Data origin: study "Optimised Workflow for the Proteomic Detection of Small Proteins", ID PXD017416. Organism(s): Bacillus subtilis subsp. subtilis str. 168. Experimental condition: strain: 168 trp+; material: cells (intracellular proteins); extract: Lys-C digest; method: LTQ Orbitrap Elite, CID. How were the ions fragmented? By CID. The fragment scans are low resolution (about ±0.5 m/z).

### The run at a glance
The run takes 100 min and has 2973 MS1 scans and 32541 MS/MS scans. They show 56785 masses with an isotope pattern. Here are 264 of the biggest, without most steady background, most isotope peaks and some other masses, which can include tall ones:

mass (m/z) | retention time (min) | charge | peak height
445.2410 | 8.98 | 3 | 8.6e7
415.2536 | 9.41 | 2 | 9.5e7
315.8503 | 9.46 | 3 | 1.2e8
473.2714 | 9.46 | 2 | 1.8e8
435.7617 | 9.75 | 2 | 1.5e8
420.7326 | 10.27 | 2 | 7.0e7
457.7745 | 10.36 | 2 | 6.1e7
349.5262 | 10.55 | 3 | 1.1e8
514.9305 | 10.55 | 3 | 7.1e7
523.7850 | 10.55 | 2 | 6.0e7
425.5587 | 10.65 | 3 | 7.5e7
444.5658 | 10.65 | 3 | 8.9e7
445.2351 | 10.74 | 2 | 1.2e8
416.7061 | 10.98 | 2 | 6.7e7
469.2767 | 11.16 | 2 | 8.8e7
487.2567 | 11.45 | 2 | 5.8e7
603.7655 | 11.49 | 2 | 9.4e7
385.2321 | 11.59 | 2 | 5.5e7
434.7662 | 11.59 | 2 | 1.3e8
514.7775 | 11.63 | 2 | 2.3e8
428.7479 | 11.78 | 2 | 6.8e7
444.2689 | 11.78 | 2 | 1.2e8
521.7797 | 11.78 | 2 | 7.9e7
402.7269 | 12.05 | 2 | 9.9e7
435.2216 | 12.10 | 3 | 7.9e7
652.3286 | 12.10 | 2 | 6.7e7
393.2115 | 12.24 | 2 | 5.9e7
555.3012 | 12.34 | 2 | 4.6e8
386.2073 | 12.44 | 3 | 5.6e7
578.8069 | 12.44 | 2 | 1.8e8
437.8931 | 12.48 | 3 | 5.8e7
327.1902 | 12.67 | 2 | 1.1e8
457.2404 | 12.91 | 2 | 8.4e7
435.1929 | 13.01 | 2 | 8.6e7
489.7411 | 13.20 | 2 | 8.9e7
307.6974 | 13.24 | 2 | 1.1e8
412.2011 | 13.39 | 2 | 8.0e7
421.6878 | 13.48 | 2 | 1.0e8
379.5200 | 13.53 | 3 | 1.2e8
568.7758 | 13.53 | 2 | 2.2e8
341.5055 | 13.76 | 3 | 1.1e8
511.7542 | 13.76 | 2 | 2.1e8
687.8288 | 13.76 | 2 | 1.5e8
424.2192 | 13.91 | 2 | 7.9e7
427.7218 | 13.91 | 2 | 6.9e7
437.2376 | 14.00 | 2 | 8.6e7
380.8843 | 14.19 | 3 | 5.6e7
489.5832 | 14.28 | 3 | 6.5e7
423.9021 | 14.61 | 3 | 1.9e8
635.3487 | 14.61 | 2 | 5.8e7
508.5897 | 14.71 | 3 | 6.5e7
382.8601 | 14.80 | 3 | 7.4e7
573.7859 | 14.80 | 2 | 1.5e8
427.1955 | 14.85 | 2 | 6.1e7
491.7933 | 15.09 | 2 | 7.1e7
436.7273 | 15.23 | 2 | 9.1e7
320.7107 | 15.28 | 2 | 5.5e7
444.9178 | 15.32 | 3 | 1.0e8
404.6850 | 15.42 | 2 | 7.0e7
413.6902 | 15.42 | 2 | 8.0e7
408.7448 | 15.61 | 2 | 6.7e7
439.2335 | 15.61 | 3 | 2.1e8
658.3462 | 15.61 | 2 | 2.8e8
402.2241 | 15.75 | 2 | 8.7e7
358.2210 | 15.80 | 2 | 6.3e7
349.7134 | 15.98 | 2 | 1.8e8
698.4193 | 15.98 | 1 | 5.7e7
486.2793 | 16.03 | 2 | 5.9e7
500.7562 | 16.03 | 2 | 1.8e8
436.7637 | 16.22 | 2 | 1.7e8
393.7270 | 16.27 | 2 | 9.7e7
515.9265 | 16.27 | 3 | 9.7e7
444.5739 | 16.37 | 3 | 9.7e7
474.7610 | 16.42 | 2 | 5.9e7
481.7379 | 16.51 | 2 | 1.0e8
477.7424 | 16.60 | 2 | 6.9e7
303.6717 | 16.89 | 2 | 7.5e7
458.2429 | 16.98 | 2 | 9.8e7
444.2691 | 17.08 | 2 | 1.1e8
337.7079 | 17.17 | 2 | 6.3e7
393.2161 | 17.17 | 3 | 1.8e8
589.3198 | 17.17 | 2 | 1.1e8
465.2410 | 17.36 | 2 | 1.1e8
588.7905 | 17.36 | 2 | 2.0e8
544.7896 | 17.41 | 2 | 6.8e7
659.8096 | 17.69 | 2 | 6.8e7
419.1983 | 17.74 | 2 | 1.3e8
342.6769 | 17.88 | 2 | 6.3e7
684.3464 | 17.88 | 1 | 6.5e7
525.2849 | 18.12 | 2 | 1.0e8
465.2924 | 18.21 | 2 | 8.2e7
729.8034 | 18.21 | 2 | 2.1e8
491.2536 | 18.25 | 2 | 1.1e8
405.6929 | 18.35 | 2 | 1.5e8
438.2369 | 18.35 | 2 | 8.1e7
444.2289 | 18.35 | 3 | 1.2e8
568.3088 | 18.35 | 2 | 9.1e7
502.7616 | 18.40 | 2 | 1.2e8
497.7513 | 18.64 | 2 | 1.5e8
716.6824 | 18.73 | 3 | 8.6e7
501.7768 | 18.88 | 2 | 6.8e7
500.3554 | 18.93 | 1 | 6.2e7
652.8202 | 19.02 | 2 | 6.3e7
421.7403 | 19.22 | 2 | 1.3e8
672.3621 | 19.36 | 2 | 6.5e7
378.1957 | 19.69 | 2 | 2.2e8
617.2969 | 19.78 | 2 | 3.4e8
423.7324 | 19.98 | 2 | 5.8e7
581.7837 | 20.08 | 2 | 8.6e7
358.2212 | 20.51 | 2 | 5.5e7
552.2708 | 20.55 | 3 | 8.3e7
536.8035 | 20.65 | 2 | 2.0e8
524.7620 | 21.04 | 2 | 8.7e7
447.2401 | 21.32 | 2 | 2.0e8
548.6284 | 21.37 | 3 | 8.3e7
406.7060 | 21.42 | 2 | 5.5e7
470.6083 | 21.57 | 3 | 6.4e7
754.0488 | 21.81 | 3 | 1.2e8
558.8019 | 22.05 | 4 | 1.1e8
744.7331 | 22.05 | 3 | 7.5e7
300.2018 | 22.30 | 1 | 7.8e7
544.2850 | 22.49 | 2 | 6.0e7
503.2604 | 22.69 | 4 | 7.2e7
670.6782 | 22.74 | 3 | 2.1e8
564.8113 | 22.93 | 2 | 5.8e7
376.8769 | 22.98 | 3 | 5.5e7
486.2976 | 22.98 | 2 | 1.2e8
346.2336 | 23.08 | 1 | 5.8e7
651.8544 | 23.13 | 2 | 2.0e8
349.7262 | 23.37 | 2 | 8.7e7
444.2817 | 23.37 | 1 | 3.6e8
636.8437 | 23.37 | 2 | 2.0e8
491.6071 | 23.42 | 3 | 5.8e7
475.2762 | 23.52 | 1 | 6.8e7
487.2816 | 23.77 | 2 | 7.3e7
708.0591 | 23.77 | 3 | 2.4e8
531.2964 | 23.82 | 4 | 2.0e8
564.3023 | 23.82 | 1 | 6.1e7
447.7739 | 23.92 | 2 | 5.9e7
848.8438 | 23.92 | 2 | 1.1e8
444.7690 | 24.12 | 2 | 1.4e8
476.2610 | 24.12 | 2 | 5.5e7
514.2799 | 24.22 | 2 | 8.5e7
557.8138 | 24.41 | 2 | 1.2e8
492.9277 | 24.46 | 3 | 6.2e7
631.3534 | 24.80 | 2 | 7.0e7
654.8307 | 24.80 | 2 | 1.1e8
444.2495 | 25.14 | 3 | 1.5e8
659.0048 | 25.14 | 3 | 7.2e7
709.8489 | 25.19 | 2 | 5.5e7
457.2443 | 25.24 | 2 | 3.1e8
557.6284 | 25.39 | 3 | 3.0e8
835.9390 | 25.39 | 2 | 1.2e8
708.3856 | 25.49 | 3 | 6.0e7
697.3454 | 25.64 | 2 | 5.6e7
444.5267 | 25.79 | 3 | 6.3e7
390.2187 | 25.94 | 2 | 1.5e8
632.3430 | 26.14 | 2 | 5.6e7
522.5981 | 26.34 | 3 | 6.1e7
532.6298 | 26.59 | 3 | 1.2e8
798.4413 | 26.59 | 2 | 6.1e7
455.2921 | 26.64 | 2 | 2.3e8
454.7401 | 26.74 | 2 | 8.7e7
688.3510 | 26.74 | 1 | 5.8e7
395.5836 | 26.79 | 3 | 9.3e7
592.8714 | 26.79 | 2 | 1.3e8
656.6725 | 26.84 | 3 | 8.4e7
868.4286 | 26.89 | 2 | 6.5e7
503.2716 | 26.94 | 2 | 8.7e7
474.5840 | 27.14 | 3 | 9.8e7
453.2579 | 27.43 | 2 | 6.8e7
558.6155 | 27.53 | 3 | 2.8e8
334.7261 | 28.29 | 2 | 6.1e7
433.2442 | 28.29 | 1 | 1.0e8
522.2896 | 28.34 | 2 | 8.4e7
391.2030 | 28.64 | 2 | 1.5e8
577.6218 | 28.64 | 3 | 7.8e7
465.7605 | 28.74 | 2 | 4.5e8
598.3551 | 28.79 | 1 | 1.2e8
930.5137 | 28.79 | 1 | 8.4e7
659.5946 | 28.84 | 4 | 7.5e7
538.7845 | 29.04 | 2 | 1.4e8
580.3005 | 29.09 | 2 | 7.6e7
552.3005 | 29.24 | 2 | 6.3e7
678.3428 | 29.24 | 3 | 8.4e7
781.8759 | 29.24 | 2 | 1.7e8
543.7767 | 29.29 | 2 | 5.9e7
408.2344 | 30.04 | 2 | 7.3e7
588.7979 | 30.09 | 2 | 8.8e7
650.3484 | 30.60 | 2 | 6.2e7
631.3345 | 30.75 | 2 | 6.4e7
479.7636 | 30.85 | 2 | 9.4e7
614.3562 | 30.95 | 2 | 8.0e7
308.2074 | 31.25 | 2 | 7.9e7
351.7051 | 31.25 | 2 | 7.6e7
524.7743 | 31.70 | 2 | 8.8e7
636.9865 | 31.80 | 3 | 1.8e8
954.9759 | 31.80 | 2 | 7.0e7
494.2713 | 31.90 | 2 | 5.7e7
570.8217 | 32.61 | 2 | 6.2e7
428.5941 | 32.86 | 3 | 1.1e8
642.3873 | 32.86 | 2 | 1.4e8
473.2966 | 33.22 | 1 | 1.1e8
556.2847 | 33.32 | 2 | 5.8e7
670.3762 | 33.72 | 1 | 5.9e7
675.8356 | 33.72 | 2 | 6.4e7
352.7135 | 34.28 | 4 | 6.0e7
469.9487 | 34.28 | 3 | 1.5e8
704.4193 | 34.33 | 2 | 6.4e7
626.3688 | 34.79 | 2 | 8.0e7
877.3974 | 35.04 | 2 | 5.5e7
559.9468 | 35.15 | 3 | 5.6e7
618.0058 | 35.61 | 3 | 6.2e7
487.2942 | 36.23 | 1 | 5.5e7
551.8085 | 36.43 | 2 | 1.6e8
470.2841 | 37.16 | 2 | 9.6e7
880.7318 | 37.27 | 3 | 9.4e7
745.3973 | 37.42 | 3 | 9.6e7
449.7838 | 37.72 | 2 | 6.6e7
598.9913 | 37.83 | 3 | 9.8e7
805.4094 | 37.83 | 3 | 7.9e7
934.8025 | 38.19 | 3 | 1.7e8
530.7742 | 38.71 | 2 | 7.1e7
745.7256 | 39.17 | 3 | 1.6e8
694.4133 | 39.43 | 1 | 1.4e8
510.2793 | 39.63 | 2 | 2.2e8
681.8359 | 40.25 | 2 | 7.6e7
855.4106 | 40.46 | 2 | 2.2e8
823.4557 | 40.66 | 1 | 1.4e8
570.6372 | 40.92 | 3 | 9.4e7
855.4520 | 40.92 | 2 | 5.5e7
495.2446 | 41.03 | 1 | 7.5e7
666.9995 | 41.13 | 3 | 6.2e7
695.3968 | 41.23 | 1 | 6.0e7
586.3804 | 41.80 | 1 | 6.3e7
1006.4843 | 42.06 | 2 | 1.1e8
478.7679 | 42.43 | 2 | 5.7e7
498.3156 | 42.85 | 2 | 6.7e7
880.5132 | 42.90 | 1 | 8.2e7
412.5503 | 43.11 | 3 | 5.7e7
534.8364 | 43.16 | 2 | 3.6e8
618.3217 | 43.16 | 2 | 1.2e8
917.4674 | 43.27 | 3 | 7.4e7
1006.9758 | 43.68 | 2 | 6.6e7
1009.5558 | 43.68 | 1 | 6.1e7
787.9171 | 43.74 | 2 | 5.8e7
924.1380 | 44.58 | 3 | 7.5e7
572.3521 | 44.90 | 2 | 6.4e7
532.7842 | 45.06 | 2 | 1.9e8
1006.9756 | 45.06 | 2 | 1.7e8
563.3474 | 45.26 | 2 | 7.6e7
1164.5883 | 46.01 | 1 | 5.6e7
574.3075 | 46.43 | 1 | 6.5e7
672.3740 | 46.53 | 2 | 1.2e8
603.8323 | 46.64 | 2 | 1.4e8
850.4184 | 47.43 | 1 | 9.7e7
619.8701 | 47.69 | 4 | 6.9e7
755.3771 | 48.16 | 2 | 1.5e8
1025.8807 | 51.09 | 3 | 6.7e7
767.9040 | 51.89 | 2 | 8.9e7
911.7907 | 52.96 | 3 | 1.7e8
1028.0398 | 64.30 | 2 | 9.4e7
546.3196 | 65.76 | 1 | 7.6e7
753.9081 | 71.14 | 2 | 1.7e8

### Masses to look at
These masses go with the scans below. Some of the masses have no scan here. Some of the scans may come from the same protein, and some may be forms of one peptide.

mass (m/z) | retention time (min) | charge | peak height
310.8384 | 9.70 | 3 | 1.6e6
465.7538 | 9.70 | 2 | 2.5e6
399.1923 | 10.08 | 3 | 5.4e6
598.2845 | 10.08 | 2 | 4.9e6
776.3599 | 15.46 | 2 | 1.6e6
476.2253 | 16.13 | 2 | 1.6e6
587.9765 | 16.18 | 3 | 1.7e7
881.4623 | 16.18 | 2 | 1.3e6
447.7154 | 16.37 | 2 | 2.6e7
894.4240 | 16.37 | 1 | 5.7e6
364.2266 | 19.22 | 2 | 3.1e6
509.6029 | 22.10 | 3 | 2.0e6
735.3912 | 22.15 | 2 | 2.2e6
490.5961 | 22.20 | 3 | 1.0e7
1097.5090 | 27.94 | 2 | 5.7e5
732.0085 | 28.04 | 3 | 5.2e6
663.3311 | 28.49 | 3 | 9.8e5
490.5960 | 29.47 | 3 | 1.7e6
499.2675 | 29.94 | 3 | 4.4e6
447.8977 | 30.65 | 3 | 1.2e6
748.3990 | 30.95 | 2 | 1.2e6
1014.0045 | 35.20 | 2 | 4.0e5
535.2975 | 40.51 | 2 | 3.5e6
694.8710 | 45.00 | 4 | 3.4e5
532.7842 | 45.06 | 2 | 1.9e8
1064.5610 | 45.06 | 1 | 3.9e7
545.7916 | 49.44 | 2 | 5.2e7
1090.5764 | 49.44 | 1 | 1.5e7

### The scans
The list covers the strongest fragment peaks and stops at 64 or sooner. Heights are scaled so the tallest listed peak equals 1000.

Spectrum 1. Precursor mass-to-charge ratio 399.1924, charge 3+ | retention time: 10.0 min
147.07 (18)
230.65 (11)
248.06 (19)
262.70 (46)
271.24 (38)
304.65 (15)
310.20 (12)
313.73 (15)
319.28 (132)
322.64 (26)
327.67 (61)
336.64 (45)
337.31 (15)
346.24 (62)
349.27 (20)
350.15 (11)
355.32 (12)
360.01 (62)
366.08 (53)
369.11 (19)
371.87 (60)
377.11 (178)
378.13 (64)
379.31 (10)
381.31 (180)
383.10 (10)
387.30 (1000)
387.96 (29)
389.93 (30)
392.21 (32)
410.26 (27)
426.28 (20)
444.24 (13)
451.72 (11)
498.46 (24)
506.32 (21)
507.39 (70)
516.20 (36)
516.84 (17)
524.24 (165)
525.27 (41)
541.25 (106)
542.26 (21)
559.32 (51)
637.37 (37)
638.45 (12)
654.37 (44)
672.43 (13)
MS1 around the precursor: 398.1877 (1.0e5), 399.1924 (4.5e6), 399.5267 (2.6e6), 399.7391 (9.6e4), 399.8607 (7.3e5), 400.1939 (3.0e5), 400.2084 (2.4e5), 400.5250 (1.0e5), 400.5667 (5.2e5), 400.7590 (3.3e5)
Peak identities: 524.24 = y4; 637.37 = y5; 319.28 = y5²⁺; 559.32 = b5; 336.64 = b6²⁺; 410.26 = b7²⁺; 506.32 = y4-H2O; 541.25 = b5-H2O; 654.37 = b6-H2O; 377.11 = y3 or y6²⁺; 638.45 = y5 iso1
Matches: {"ERSADLM[Oxidation]TEK": "very strong, 99%"}
Protein: Large ribosomal subunit protein uL23 (rplW, P42924)

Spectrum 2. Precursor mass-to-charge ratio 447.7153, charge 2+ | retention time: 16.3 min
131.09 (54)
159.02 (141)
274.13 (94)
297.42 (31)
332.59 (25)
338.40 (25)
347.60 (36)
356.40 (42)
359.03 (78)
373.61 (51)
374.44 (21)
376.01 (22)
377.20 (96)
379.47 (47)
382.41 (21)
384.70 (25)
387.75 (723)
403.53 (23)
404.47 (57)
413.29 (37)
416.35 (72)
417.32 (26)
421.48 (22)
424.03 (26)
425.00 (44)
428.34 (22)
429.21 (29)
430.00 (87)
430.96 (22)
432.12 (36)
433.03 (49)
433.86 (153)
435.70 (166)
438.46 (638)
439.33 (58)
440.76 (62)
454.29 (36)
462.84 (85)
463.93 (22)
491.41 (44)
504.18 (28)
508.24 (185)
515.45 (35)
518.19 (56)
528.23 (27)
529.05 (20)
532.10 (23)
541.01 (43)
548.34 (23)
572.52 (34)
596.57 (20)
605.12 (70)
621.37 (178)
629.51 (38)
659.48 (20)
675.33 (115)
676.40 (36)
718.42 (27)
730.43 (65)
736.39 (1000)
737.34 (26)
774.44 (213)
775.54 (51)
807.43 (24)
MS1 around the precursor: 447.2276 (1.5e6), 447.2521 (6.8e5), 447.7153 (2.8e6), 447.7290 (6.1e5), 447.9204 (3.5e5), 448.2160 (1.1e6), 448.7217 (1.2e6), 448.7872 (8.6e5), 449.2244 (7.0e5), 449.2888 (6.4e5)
Peak identities: 377.20 = y3; 508.24 = y4; 621.37 = y5; 736.39 = y6; 807.43 = y7; 159.02 = b2; 274.13 = b3; 518.19 = b5; 718.42 = y6-H2O; 131.09 = a2; 438.46 = precursor-H2O²⁺; 737.34 = y6 iso1
Matches: {"SADLMTEK": "very strong, 99%"}
Protein: Large ribosomal subunit protein uL23 (rplW, P42924)

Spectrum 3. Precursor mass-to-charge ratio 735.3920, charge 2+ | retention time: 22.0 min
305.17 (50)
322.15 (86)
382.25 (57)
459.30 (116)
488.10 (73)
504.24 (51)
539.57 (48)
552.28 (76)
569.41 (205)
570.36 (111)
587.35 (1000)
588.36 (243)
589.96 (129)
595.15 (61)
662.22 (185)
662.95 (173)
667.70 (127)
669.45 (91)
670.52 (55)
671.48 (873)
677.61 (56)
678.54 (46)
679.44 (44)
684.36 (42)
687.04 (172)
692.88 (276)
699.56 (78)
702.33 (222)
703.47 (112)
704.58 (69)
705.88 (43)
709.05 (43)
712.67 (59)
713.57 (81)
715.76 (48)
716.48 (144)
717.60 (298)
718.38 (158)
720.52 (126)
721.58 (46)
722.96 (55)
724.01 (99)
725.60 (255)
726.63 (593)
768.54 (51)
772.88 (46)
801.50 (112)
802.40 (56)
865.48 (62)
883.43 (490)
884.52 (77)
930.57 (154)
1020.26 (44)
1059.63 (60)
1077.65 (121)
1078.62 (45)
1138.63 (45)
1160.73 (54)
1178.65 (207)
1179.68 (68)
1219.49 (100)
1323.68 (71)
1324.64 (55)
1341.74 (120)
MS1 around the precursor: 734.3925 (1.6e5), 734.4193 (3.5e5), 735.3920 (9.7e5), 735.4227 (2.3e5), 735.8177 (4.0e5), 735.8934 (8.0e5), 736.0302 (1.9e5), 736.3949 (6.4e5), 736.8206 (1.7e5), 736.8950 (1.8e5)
Peak identities: 587.35 = y5; 702.33 = y6; 801.50 = y7; 930.57 = y8; 1077.65 = y9; 1178.65 = y10; 589.96 = y10²⁺; 1341.74 = y11; 671.48 = y11²⁺; 669.45 = b5; 768.54 = b6; 883.43 = b7; 1138.63 = b9; 569.41 = y5-H2O; 684.36 = y6-H2O; 1059.63 = y9-H2O; 1160.73 = y10-H2O; 865.48 = b7-H2O; 726.63 = precursor-H2O²⁺; 588.36 = y5 iso1; 703.47 = y6 iso1; 802.40 = y7 iso1; 884.52 = b7 iso1; 1078.62 = y9 iso1; 1179.68 = y10 iso1
Matches: {"KYTFEVDVRANK": "very strong, 99%"}
Protein: Large ribosomal subunit protein uL23 (rplW, P42924)

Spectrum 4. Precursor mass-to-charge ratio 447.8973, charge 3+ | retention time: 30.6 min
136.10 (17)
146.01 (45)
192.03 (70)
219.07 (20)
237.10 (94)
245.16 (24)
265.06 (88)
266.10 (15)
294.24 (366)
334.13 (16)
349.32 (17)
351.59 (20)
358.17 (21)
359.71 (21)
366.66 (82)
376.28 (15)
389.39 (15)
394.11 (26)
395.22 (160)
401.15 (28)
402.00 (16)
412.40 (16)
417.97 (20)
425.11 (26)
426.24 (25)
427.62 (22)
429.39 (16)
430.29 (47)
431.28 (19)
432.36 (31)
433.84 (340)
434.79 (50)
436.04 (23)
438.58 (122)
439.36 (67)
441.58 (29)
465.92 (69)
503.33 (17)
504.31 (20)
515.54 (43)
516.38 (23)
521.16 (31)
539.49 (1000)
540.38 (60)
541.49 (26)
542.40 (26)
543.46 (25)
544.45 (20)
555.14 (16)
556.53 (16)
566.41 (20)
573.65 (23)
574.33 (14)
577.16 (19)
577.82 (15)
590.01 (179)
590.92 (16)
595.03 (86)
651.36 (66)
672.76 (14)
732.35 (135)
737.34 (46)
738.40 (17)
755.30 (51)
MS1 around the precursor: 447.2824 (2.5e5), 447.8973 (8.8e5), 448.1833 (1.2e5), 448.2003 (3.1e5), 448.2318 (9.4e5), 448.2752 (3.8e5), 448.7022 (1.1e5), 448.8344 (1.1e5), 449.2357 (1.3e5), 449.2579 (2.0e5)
Peak identities: 294.24 = y5²⁺; 465.92 = y8²⁺; 539.49 = y9²⁺; 590.01 = y10²⁺; 265.06 = b2; 755.30 = b6; 737.34 = b6-H2O; 237.10 = a2; 738.40 = b6-H2O iso1
Matches: {"YTFEVDVRANK": "very strong, 99%"}
Protein: Large ribosomal subunit protein uL23 (rplW, P42924)

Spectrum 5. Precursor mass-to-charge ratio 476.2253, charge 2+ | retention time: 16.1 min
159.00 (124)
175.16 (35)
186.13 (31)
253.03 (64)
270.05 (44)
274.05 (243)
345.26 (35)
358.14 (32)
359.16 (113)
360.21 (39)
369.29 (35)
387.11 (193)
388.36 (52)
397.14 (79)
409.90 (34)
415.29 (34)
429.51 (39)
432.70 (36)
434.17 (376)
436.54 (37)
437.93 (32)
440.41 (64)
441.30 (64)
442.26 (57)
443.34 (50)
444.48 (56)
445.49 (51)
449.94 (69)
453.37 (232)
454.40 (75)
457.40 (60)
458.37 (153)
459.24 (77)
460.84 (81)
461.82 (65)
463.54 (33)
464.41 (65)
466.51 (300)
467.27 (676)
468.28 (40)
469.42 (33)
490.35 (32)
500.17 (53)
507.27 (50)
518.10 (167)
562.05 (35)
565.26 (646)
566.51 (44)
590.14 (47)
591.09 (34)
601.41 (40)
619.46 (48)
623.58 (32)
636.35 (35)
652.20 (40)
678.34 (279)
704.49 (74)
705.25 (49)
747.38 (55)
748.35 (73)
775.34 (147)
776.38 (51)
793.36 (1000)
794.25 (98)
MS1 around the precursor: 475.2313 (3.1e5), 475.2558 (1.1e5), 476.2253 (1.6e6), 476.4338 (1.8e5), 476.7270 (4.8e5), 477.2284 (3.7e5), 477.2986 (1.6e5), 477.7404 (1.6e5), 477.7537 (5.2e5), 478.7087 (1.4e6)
Against scan 2, the neutral mass is about 57.02 Da heavier. The peaks in common include scan 2's b2, b3 and b5. Shifted by that mass: that scan's y3 to 434.17, y4 to 565.26, y5 to 678.34, y6 to 793.36.
Peak identities: 434.17 = y3; 565.26 = y4; 678.34 = y5; 793.36 = y6; 159.00 = b2; 274.05 = b3; 387.11 = b4; 518.10 = b5; 775.34 = y6-H2O; 500.17 = b5-H2O; 359.16 = a4; 467.27 = precursor-H2O²⁺; 794.25 = y6 iso1
Matches: {"SADLMTE[Carbamidomethyl]K": "moderate, 65%", "SADLMTEK[Carbamidomethyl]": "very weak, 10%"}
Protein: Large ribosomal subunit protein uL23 (rplW, P42924), if the peptide is right

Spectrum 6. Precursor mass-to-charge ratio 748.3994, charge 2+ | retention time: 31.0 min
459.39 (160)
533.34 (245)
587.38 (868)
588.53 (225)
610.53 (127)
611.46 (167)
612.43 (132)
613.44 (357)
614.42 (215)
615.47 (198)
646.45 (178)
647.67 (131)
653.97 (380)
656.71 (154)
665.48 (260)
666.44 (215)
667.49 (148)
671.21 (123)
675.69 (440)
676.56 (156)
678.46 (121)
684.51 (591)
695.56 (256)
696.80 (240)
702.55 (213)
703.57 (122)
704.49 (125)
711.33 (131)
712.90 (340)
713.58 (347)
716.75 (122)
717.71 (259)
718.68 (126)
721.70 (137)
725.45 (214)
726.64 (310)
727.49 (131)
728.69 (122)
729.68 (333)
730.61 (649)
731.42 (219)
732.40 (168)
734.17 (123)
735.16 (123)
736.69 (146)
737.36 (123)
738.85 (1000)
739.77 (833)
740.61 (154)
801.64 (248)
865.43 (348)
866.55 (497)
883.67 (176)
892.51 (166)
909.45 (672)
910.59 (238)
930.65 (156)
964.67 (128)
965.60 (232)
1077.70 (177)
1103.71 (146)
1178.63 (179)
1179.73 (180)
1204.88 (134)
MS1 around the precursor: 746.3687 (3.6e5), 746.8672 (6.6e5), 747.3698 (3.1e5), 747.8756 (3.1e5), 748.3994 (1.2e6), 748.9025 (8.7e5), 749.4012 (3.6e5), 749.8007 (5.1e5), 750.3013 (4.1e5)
Peak identities: none made
Matches: none found

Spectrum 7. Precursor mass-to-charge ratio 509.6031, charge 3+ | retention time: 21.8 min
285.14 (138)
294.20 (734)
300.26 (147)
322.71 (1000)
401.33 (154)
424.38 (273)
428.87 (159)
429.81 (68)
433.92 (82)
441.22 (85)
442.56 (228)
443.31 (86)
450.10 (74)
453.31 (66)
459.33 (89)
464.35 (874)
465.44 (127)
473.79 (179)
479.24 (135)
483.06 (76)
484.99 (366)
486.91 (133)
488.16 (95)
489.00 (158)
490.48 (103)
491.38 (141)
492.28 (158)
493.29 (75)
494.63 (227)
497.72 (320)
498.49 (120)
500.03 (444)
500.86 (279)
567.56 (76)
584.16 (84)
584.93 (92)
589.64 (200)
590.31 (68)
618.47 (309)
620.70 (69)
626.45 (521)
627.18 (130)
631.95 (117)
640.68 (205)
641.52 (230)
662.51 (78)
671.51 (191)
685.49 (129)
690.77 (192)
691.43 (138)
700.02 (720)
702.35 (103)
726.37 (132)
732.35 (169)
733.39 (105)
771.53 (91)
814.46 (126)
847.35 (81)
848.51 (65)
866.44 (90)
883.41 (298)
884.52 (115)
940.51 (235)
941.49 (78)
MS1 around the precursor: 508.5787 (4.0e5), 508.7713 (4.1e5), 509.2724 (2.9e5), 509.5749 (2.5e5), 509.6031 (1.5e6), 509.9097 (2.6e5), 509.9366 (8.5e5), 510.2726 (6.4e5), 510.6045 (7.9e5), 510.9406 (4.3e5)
Against scan 3, the neutral mass is about 57.02 Da heavier. The peaks in common include scan 3's y6. Shifted by that mass, divided by the ion's charge: scan 3's b5 to 726.37, b7 to 940.51, y10²⁺ to 618.47, y11²⁺ to 700.02.
Peak identities: 488.16 = y4; 294.20 = y5²⁺; 702.35 = y6; 401.33 = y7²⁺; 494.63 = y8²⁺; 618.47 = y10²⁺; 700.02 = y11²⁺; 726.37 = b5; 940.51 = b7; 690.77 = b11²⁺ or y11-H2O²⁺; 941.49 = b7 iso1
Matches: {"KYTFE[Carbamidomethyl]VDVRANK": "weak, 60%", "[Carbamidomethyl]-KYTFEVDVRANK": "very weak, 5%"}
Protein: Large ribosomal subunit protein uL23 (rplW, P42924), if the peptide is right

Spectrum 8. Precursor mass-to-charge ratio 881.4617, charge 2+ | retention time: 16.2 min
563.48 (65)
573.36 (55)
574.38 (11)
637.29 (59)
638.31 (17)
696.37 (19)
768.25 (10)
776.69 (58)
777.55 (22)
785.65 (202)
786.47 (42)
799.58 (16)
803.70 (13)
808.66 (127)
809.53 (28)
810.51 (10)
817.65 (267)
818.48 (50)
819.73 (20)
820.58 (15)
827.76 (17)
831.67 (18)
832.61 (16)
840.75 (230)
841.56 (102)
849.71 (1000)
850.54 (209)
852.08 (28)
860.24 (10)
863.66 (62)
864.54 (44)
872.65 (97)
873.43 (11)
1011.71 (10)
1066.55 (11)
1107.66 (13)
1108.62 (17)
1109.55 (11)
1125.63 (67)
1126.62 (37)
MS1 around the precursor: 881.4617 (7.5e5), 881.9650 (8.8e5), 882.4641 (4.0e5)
Peak identities: 637.29 = y5; 1125.63 = b10; 808.66 = b14²⁺; 872.65 = precursor-H2O²⁺; 638.31 = y5 iso1; 1126.62 = b10 iso1
Matches: {"RPVITERSADLM[Oxidation]TEK": "strong, 90%"}
Protein: Large ribosomal subunit protein uL23 (rplW, P42924)

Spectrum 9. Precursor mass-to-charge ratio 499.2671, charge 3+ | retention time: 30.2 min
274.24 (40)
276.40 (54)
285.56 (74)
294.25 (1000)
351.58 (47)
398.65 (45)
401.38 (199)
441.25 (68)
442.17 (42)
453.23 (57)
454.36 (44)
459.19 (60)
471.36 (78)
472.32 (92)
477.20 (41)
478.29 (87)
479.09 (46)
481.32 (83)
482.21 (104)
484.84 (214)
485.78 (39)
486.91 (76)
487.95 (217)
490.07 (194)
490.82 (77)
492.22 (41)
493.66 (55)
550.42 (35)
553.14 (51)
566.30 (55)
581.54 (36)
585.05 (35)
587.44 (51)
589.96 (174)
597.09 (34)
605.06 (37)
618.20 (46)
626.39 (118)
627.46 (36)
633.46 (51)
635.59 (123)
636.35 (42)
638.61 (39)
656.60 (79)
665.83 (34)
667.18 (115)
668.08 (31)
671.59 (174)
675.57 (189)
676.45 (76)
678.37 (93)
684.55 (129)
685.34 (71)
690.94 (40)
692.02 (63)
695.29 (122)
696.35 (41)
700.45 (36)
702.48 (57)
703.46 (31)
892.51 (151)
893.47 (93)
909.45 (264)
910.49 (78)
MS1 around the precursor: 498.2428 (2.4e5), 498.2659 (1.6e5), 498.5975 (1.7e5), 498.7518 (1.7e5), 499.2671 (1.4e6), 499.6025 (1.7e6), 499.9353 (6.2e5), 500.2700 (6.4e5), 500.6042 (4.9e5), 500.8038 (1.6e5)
Compared with scan 3, the neutral mass is about 26.01 Da heavier. The peaks in common include scan 3's y5, y6, y10²⁺ and y11²⁺. Shifted by that mass: that scan's b5 to 695.29, b7 to 909.45.
Peak identities: 587.44 = y5; 294.25 = y5²⁺; 702.48 = y6; 401.38 = y7²⁺; 589.96 = y10²⁺; 671.59 = y11²⁺; 566.30 = b4; 695.29 = b5; 909.45 = b7; 675.57 = b11²⁺; 678.37 = b5-NH3; 696.35 = b5 iso1; 703.46 = y6 iso1; 910.49 = b7 iso1
Matches: {"[Delta:H(2)C(2)]-KYTFEVDVRANK": "moderate, 80%"}
Protein: Large ribosomal subunit protein uL23 (rplW, P42924), if the peptide is right

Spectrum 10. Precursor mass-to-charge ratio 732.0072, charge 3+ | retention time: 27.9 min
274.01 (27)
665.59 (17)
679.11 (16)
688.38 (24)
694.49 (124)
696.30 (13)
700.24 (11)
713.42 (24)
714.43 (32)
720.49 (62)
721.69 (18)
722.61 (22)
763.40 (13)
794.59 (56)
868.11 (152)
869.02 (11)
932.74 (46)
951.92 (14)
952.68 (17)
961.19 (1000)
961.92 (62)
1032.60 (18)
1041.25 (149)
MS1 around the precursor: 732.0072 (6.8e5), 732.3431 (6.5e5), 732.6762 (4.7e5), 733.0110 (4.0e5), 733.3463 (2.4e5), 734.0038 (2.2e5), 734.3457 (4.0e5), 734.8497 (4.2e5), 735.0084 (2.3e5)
Peak identities: 794.59 = y13²⁺; 868.11 = y14²⁺; 932.74 = y15²⁺; 961.19 = y16²⁺; 1041.25 = y17²⁺; 694.49 = y17³⁺; 274.01 = b2
Matches: {"LC[Carbamidomethyl]GEFEEQSTYSPYRTVK": "weak, 45%", "IC[Carbamidomethyl]GEFEEQSTYSPYRTVK": "weak, 45%"}
Protein: UPF0223 protein YktA (yktA, Q45497)

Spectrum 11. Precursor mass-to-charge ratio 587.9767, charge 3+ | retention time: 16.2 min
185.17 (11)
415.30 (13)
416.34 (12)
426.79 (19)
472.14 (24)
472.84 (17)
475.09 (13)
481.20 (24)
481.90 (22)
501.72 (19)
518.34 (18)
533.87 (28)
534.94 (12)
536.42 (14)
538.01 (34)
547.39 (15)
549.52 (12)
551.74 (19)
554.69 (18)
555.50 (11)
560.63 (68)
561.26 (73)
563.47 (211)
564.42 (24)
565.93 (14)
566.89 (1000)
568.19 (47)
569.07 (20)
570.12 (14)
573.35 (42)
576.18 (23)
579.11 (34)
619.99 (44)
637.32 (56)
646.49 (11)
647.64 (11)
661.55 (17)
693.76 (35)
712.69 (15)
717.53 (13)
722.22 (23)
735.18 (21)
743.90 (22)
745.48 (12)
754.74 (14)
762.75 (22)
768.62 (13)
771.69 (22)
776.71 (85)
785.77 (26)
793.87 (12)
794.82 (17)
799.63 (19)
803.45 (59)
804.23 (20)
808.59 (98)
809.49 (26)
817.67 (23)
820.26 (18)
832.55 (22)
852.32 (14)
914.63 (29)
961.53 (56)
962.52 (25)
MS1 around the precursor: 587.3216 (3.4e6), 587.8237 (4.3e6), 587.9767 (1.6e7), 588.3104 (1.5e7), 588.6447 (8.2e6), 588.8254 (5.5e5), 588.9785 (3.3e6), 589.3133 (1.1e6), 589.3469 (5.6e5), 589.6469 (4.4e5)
Peak identities: 637.32 = y5; 533.87 = y9²⁺; 803.45 = y14²⁺; 563.47 = b10²⁺; 619.99 = b11²⁺; 743.90 = b13²⁺; 808.59 = b14²⁺
Matches: {"RPVITERSADLM[Oxidation]TEK": "very strong, 99%"}
Protein: Large ribosomal subunit protein uL23 (rplW, P42924)

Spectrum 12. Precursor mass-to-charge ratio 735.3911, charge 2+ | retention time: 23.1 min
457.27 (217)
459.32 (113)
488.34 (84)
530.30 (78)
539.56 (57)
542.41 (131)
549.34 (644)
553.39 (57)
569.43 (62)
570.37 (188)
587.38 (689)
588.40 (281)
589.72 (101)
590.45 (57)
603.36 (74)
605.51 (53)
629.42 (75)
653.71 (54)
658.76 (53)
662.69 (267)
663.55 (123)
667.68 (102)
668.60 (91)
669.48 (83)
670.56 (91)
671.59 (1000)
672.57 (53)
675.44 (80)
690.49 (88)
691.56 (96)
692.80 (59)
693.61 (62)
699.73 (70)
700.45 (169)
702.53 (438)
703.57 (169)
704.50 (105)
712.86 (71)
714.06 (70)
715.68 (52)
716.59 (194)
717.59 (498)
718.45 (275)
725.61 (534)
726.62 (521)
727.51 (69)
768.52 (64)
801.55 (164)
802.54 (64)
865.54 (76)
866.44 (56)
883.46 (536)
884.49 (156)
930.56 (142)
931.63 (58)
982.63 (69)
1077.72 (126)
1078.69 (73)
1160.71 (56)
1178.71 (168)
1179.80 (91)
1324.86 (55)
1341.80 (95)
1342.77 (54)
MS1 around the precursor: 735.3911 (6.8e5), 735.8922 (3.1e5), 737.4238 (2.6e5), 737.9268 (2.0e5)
The same precursor as scan 3. Shared peaks include that scan's y5, y6, y7, y8, y9, y10, y11 and y11²⁺.
Peak identities: 488.34 = y4; 587.38 = y5; 702.53 = y6; 801.55 = y7; 930.56 = y8; 1077.72 = y9; 539.56 = y9²⁺; 1178.71 = y10; 1341.80 = y11; 671.59 = y11²⁺; 768.52 = b6; 883.46 = b7; 982.63 = b8; 569.43 = y5-H2O; 570.37 = y5-NH3; 1160.71 = y10-H2O; 865.54 = b7-H2O; 588.40 = y5 iso1; 703.57 = y6 iso1; 802.54 = y7 iso1; 884.49 = b7 iso1; 931.63 = y8 iso1; 1078.69 = y9 iso1; 1179.80 = y10 iso1; 1342.77 = y11 iso1
Matches: {"KYTFEVDVRANK": "very strong, 99%"}
Protein: Large ribosomal subunit protein uL23 (rplW, P42924)

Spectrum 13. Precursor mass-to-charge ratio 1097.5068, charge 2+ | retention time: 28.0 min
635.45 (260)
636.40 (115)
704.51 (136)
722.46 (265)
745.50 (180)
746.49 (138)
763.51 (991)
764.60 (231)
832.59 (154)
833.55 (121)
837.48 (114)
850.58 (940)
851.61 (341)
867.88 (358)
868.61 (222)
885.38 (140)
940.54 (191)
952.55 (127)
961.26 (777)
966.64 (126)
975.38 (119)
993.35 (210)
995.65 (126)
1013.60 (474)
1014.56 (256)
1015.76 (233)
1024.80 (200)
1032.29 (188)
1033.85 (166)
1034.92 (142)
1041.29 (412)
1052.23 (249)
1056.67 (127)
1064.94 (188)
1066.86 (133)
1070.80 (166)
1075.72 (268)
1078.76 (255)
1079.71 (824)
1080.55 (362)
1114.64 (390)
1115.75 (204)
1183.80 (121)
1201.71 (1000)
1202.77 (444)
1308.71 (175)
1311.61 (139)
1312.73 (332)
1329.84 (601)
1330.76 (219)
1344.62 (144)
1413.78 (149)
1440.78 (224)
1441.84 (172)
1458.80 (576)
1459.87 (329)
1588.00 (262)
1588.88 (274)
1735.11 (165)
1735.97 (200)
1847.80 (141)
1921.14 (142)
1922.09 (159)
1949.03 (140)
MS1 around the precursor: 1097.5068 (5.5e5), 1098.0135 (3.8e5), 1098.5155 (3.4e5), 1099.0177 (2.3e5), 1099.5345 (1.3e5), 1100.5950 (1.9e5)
Peak identities: 763.51 = y6; 850.58 = y7; 1013.60 = y8; 1114.64 = y9; 1201.71 = y10; 1329.84 = y11; 1458.80 = y12; 867.88 = y14²⁺; 961.26 = y16²⁺; 1041.29 = y17²⁺; 993.35 = b8; 1344.62 = b11; 1847.80 = b15; 1949.03 = b16; 745.50 = y6-H2O; 832.59 = y7-H2O; 995.65 = y8-H2O; 1312.73 = y11-NH3; 1440.78 = y12-H2O; 975.38 = b8-H2O; 837.48 = a7; 764.60 = y6 iso1; 851.61 = y7 iso1; 1014.56 = y8 iso1; 1115.75 = y9 iso1; 1202.77 = y10 iso1; 1330.76 = y11 iso1; 1441.84 = y12-H2O iso1; 1459.87 = y12 iso1
Matches: {"LC[Carbamidomethyl]GEFEEQSTYSPYRTVK": "weak, 50%", "IC[Carbamidomethyl]GEFEEQSTYSPYRTVK": "weak, 50%"}
Protein: UPF0223 protein YktA (yktA, Q45497)

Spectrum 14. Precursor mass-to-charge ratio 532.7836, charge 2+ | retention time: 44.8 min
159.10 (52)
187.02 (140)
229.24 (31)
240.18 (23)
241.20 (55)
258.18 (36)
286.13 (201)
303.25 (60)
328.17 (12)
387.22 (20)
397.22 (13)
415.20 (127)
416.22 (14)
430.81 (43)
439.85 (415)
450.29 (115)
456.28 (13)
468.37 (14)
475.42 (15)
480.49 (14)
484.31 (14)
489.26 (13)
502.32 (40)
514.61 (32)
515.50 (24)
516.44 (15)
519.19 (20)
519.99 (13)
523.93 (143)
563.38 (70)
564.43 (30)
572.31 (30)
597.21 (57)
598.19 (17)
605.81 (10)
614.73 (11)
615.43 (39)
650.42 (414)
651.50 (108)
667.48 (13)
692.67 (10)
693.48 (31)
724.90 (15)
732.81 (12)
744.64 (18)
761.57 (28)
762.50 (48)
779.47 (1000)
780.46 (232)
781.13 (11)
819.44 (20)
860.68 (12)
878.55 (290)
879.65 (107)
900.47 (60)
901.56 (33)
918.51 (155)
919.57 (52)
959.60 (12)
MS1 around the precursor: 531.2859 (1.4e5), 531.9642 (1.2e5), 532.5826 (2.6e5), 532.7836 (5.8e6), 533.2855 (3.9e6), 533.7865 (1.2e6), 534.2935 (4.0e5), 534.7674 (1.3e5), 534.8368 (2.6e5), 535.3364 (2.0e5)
Peak identities: 303.25 = y3; 450.29 = y4; 563.38 = y5; 650.42 = y6; 779.47 = y7; 878.55 = y8; 439.85 = y8²⁺; 187.02 = b2; 286.13 = b3; 415.20 = b4; 502.32 = b5; 615.43 = b6; 819.44 = b8; 918.51 = b9; 229.24 = y2-NH3; 761.57 = y7-H2O; 430.81 = y8-H2O²⁺; 900.47 = b9-H2O; 159.10 = a2; 258.18 = a3; 387.22 = a4; 523.93 = precursor-H2O²⁺; 416.22 = b4 iso1; 564.43 = y5 iso1; 651.50 = y6 iso1; 780.46 = y7 iso1; 879.65 = y8 iso1; 901.56 = b9-H2O iso1; 919.57 = b9 iso1
Matches: {"DAVESIFGVK": "very strong, 99%"}
Protein: Large ribosomal subunit protein uL23 (rplW, P42924)

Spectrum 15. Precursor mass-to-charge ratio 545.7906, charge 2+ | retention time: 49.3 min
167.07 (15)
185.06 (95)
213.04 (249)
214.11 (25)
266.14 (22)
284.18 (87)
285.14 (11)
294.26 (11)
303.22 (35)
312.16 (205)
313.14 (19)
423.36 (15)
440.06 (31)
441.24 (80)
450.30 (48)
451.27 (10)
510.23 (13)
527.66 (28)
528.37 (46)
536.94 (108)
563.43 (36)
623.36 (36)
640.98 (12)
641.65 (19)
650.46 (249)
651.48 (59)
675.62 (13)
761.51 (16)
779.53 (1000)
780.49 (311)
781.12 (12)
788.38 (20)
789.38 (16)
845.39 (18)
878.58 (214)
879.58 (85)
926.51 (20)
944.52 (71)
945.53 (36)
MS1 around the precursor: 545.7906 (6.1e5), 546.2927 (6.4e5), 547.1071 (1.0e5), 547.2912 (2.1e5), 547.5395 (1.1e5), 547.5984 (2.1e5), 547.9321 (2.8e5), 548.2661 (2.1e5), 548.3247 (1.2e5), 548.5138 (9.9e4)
Relative to scan 14, this peptide measures about 26.01 Da heavier. Shared peaks include that scan's y3, y4, y5, y6, y7, y8 and y8²⁺. Moved by the same mass: that scan's b2 to 213.04, b3 to 312.16, b4 to 441.24, b5 to 528.37, b9 to 944.52.
Peak identities: 303.22 = y3; 450.30 = y4; 563.43 = y5; 650.46 = y6; 779.53 = y7; 878.58 = y8; 440.06 = y8²⁺; 213.04 = b2; 312.16 = b3; 441.24 = b4; 528.37 = b5; 788.38 = b7; 944.52 = b9; 510.23 = b5-H2O; 623.36 = b6-H2O; 926.51 = b9-H2O; 185.06 = a2; 284.18 = a3; 536.94 = precursor-H2O²⁺; 451.27 = y4 iso1; 651.48 = y6 iso1; 780.49 = y7 iso1; 879.58 = y8 iso1; 945.53 = b9 iso1
Matches: {"[Delta:H(2)C(2)]-DAVESIFGVK": "strong, 85%"}
Protein: Large ribosomal subunit protein uL23 (rplW, P42924)

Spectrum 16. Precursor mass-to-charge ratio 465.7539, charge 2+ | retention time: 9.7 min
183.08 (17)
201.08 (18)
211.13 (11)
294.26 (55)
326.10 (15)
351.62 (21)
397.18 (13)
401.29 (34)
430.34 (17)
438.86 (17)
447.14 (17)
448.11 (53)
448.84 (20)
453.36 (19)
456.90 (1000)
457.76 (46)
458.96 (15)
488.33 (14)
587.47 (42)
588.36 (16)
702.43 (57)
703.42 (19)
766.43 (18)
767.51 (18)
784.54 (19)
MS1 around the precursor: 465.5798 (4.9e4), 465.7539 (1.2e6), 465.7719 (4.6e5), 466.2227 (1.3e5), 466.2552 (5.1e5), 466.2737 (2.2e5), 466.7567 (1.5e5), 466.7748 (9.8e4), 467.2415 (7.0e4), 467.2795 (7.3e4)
Peak identities: 587.47 = y5; 294.26 = y5²⁺; 702.43 = y6; 351.62 = y6²⁺; 401.29 = y7²⁺; 456.90 = precursor-H2O²⁺; 588.36 = y5 iso1; 703.42 = y6 iso1
Matches: {"EVDVRANK": "very strong, 99%"}
Protein: Large ribosomal subunit protein uL23 (rplW, P42924)

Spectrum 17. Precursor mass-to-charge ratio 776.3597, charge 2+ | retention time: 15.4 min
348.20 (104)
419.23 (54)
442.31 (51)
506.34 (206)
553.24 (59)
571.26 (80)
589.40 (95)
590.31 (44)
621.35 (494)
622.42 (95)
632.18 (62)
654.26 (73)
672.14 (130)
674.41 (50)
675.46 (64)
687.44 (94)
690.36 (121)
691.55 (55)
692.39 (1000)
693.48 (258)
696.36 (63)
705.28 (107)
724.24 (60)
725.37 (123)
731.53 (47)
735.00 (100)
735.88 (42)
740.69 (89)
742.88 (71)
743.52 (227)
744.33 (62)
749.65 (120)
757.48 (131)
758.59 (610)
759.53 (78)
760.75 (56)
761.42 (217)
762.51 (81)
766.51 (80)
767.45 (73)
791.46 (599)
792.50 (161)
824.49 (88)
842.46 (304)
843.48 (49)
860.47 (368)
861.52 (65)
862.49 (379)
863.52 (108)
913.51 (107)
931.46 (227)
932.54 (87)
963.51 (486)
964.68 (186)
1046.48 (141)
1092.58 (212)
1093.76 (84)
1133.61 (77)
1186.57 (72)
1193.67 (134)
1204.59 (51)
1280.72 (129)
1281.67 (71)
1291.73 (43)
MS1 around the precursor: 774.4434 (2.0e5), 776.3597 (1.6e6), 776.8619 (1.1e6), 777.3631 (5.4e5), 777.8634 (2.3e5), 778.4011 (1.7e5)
Peak identities: 348.20 = y3; 419.23 = y4; 506.34 = y5; 621.35 = y6; 692.39 = y7; 791.46 = y8; 862.49 = y9; 963.51 = y10; 1092.58 = y11; 1193.67 = y12; 1280.72 = y13; 589.40 = b6; 690.36 = b7; 761.42 = b8; 860.47 = b9; 931.46 = b10; 1046.48 = b11; 1133.61 = b12; 1204.59 = b13; 1291.73 = b14; 674.41 = y7-H2O; 675.46 = y7-NH3; 696.36 = y14-H2O²⁺; 442.31 = b5-H2O; 571.26 = b6-H2O; 842.46 = b9-H2O; 913.51 = b10-H2O; 1186.57 = b13-H2O; 590.31 = b6 iso1; 622.42 = y6 iso1; 691.55 = b7 iso1; 693.48 = y7 iso1; 762.51 = b8 iso1; 792.50 = y8 iso1; 861.52 = b9 iso1; 863.52 = y9 iso1; 932.54 = b10 iso1; 964.68 = y10 iso1; 1093.76 = y11 iso1; 1281.67 = y13 iso1
Matches: {"AAESTETAVADSASNK": "very strong, 99%"}
Protein: Bifunctional muramidase/lytic transglycosylase CwlQ (cwlQ, O31608)

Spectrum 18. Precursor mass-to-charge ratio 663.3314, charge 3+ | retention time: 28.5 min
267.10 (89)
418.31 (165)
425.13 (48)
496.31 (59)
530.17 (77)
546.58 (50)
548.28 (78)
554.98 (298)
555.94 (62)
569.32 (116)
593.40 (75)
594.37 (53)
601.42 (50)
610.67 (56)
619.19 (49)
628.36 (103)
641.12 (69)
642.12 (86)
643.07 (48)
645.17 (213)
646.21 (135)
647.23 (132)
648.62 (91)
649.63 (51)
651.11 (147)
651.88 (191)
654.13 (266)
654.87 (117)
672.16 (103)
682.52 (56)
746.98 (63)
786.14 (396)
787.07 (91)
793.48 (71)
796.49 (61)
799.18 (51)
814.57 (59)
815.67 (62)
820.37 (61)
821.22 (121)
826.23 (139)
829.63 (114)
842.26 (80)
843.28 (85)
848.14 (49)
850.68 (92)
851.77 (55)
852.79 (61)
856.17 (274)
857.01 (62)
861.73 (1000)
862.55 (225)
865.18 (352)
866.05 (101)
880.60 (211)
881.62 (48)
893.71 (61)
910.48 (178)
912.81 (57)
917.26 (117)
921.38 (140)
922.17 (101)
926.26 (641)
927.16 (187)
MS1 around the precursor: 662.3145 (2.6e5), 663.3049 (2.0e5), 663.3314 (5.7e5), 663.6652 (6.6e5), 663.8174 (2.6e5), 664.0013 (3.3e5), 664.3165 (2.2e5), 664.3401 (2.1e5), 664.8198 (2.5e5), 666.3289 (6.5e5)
Peak identities: 418.31 = y4; 880.60 = y8; 648.62 = y12²⁺; 826.23 = y15²⁺; 861.73 = y16²⁺; 926.26 = y17²⁺; 267.10 = b2; 554.98 = b10²⁺; 672.16 = b12²⁺; 786.14 = b14²⁺; 829.63 = b15²⁺; 865.18 = b16²⁺; 921.38 = b17²⁺; 856.17 = b16-H2O²⁺; 628.36 = b11²⁺ or y6-H2O; 881.62 = y8 iso1
Matches: {"HEANQIRSGDFSIDSAIK": "very strong, 99%"}
Protein: Bifunctional muramidase/lytic transglycosylase CwlQ (cwlQ, O31608)

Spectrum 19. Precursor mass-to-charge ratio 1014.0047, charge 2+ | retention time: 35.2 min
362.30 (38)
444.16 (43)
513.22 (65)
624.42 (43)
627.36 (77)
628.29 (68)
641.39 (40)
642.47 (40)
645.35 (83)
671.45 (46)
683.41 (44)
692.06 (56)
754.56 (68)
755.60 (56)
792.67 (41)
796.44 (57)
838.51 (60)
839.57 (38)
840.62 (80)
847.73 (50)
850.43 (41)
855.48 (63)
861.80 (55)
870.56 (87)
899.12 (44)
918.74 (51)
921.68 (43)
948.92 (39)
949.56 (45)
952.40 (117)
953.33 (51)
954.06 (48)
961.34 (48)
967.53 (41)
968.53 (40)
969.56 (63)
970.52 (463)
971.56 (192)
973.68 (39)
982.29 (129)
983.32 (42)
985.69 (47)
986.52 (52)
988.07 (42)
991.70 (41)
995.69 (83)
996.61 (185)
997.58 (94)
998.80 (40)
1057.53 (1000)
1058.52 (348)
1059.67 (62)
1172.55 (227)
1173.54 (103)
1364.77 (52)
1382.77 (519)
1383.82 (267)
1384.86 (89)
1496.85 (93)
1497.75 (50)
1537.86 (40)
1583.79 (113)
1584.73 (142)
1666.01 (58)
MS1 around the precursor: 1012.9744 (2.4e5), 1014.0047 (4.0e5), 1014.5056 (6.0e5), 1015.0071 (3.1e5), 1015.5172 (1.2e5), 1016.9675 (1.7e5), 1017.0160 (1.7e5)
Peak identities: 362.30 = y4; 1057.53 = y10; 1172.55 = y11; 1382.77 = y13; 692.06 = y13²⁺; 1496.85 = y14; 1583.79 = y15; 870.56 = y17²⁺; 444.16 = b5; 645.35 = b7; 855.48 = b9; 970.52 = b10; 1364.77 = y13-H2O; 513.22 = b6-H2O; 627.36 = b7-H2O; 838.51 = b9-NH3; 952.40 = b10-H2O; 839.57 = b9-NH3 iso1; 953.33 = b10-H2O iso1; 971.56 = b10 iso1; 1058.52 = y10 iso1; 1173.54 = y11 iso1; 1383.82 = y13 iso1; 1497.75 = y14 iso1
Matches: {"SSLGVSNPLDPQQNVEGGTK": "strong, 90%"}
Protein: Bifunctional muramidase/lytic transglycosylase CwlQ (cwlQ, O31608)

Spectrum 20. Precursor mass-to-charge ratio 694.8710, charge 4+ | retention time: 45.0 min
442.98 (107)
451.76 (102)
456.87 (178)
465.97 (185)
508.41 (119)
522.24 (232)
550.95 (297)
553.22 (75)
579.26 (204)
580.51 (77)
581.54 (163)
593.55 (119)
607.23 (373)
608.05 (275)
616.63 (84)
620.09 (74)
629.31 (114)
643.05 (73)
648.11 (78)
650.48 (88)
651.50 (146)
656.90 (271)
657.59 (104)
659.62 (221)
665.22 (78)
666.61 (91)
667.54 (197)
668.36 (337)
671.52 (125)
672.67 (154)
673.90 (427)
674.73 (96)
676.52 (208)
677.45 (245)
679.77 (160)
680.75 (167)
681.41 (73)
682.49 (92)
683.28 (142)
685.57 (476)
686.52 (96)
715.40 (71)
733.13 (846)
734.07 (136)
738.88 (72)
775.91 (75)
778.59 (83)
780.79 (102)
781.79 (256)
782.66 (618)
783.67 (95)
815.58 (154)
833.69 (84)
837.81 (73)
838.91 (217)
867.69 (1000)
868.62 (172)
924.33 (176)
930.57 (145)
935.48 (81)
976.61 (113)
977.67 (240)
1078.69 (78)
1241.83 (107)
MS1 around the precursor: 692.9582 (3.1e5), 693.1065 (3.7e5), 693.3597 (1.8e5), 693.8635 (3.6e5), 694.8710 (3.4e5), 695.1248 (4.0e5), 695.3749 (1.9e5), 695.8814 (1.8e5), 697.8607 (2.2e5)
Peak identities: 733.13 = y14²⁺; 782.66 = y15²⁺; 838.91 = y16²⁺; 867.69 = y17²⁺; 924.33 = y18²⁺; 616.63 = y18³⁺; 930.57 = b8; 465.97 = b8²⁺; 550.95 = b10²⁺; 607.23 = b11²⁺; 656.90 = b12²⁺; 685.57 = b13²⁺; 935.48 = b18²⁺; 681.41 = y6-H2O; 682.49 = y6-NH3; 676.52 = b13-H2O²⁺; 522.24 = b9²⁺ or y15³⁺
Matches: {"RLGHESSYIGIVGNDEAAAHLLNVLK": "strong, 90%"}
Protein: Fructosamine kinase FrlD (frlD, O32153)

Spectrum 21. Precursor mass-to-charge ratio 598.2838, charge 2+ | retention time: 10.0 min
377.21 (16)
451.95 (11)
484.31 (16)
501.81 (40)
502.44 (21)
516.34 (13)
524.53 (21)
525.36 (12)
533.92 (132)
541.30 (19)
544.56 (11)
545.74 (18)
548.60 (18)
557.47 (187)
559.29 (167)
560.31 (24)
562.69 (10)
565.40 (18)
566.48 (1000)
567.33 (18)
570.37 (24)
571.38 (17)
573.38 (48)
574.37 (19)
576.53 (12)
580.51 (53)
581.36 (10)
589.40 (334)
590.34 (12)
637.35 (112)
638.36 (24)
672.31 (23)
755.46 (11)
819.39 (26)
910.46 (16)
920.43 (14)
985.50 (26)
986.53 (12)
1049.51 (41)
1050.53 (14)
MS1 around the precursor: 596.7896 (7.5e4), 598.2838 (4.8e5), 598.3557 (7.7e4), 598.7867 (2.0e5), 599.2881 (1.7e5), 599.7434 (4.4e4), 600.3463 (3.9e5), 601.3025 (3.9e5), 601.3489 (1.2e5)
Peak identities: 637.35 = y5; 533.92 = y9²⁺; 559.29 = b5; 672.31 = b6; 819.39 = b7; 589.40 = precursor-H2O²⁺; 560.31 = b5 iso1; 638.36 = y5 iso1
Matches: {"ERSADLM[Oxidation]TEK": "very strong, 99%"}
Protein: Large ribosomal subunit protein uL23 (rplW, P42924)

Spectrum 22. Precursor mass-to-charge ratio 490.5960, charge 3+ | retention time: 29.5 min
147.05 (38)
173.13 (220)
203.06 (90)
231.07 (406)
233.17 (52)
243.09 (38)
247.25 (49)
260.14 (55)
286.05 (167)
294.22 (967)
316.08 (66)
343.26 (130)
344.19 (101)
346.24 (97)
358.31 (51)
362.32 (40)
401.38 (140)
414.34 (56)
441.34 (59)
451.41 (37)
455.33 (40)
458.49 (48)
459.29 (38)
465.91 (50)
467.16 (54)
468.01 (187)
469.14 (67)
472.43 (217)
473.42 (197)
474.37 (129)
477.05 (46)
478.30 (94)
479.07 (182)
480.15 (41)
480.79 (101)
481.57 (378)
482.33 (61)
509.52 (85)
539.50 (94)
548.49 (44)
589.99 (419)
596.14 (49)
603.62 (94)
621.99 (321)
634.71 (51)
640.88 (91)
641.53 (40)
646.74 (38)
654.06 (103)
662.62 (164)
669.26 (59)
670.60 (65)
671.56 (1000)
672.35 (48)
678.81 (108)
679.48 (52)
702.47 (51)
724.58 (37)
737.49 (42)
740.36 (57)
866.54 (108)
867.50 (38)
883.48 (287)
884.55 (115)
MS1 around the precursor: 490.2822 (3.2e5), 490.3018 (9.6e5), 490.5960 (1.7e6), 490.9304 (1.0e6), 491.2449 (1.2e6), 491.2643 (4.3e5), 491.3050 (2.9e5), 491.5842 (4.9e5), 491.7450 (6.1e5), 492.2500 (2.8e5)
The same neutral mass as scan 12, at another charge, but 6 min later. Recurring here: that scan's b7, y6, y9²⁺ and y11²⁺.
Peak identities: 147.05 = y1; 294.22 = y5²⁺; 702.47 = y6; 401.38 = y7²⁺; 465.91 = y8²⁺; 539.50 = y9²⁺; 589.99 = y10²⁺; 671.56 = y11²⁺; 669.26 = b5; 883.48 = b7; 662.62 = b11²⁺ or y11-H2O²⁺; 884.55 = b7 iso1
Matches: {"KYTFEVDVRANK": "very strong, 99%"}
Protein: Large ribosomal subunit protein uL23 (rplW, P42924)

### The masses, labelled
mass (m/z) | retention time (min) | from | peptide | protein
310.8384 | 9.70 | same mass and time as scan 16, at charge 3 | EVDVRANK | rplW
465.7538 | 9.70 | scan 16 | EVDVRANK | rplW
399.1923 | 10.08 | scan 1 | ERSADLM[Oxidation]TEK | rplW
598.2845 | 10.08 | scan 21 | ERSADLM[Oxidation]TEK | rplW
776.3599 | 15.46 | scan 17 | AAESTETAVADSASNK | cwlQ
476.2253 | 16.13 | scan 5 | SADLMTE[Carbamidomethyl]K (uncertain) | rplW, if the peptide is right
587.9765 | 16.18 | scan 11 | RPVITERSADLM[Oxidation]TEK | rplW
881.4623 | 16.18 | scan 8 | RPVITERSADLM[Oxidation]TEK | rplW
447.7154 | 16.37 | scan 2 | SADLMTEK | rplW
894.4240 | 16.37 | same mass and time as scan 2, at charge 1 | SADLMTEK | rplW
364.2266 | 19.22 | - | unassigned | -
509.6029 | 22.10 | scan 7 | KYTFE[Carbamidomethyl]VDVRANK (uncertain) | rplW, if the peptide is right
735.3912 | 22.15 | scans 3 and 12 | KYTFEVDVRANK | rplW
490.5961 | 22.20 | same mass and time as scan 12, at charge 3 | KYTFEVDVRANK | rplW
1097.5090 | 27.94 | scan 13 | LC[Carbamidomethyl]GEFEEQSTYSPYRTVK (I or L uncertain) | yktA
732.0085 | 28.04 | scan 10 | LC[Carbamidomethyl]GEFEEQSTYSPYRTVK (I or L uncertain) | yktA
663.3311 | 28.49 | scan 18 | HEANQIRSGDFSIDSAIK | cwlQ
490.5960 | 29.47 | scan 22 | KYTFEVDVRANK | rplW
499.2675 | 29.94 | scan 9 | [Delta:H(2)C(2)]-KYTFEVDVRANK (uncertain) | rplW, if the peptide is right
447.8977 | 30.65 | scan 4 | YTFEVDVRANK | rplW
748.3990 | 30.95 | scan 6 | unassigned | -
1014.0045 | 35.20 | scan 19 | SSLGVSNPLDPQQNVEGGTK | cwlQ
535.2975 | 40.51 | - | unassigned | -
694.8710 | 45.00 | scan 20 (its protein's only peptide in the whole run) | RLGHESSYIGIVGNDEAAAHLLNVLK | frlD (rests on one peptide)
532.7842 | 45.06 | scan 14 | DAVESIFGVK | rplW
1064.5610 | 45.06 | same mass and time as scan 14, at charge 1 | DAVESIFGVK | rplW
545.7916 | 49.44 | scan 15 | [Delta:H(2)C(2)]-DAVESIFGVK | rplW
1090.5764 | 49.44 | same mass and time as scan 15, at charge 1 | [Delta:H(2)C(2)]-DAVESIFGVK | rplW

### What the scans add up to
- Scans 1, 2, 3, 4, 8, 11, 12, 14, 15, 16, 21 and 22: 7 peptides of Large ribosomal subunit protein uL23 (rplW, P42924). These scans cover residues 10-36 and 41-50 of its 95 residues. Scans 5, 7 and 9 may belong here too.
- Scans 17, 18 and 19: 3 peptides of Bifunctional muramidase/lytic transglycosylase CwlQ (cwlQ, O31608). These scans cover residues 32-65 and 110-129 of its 181 residues.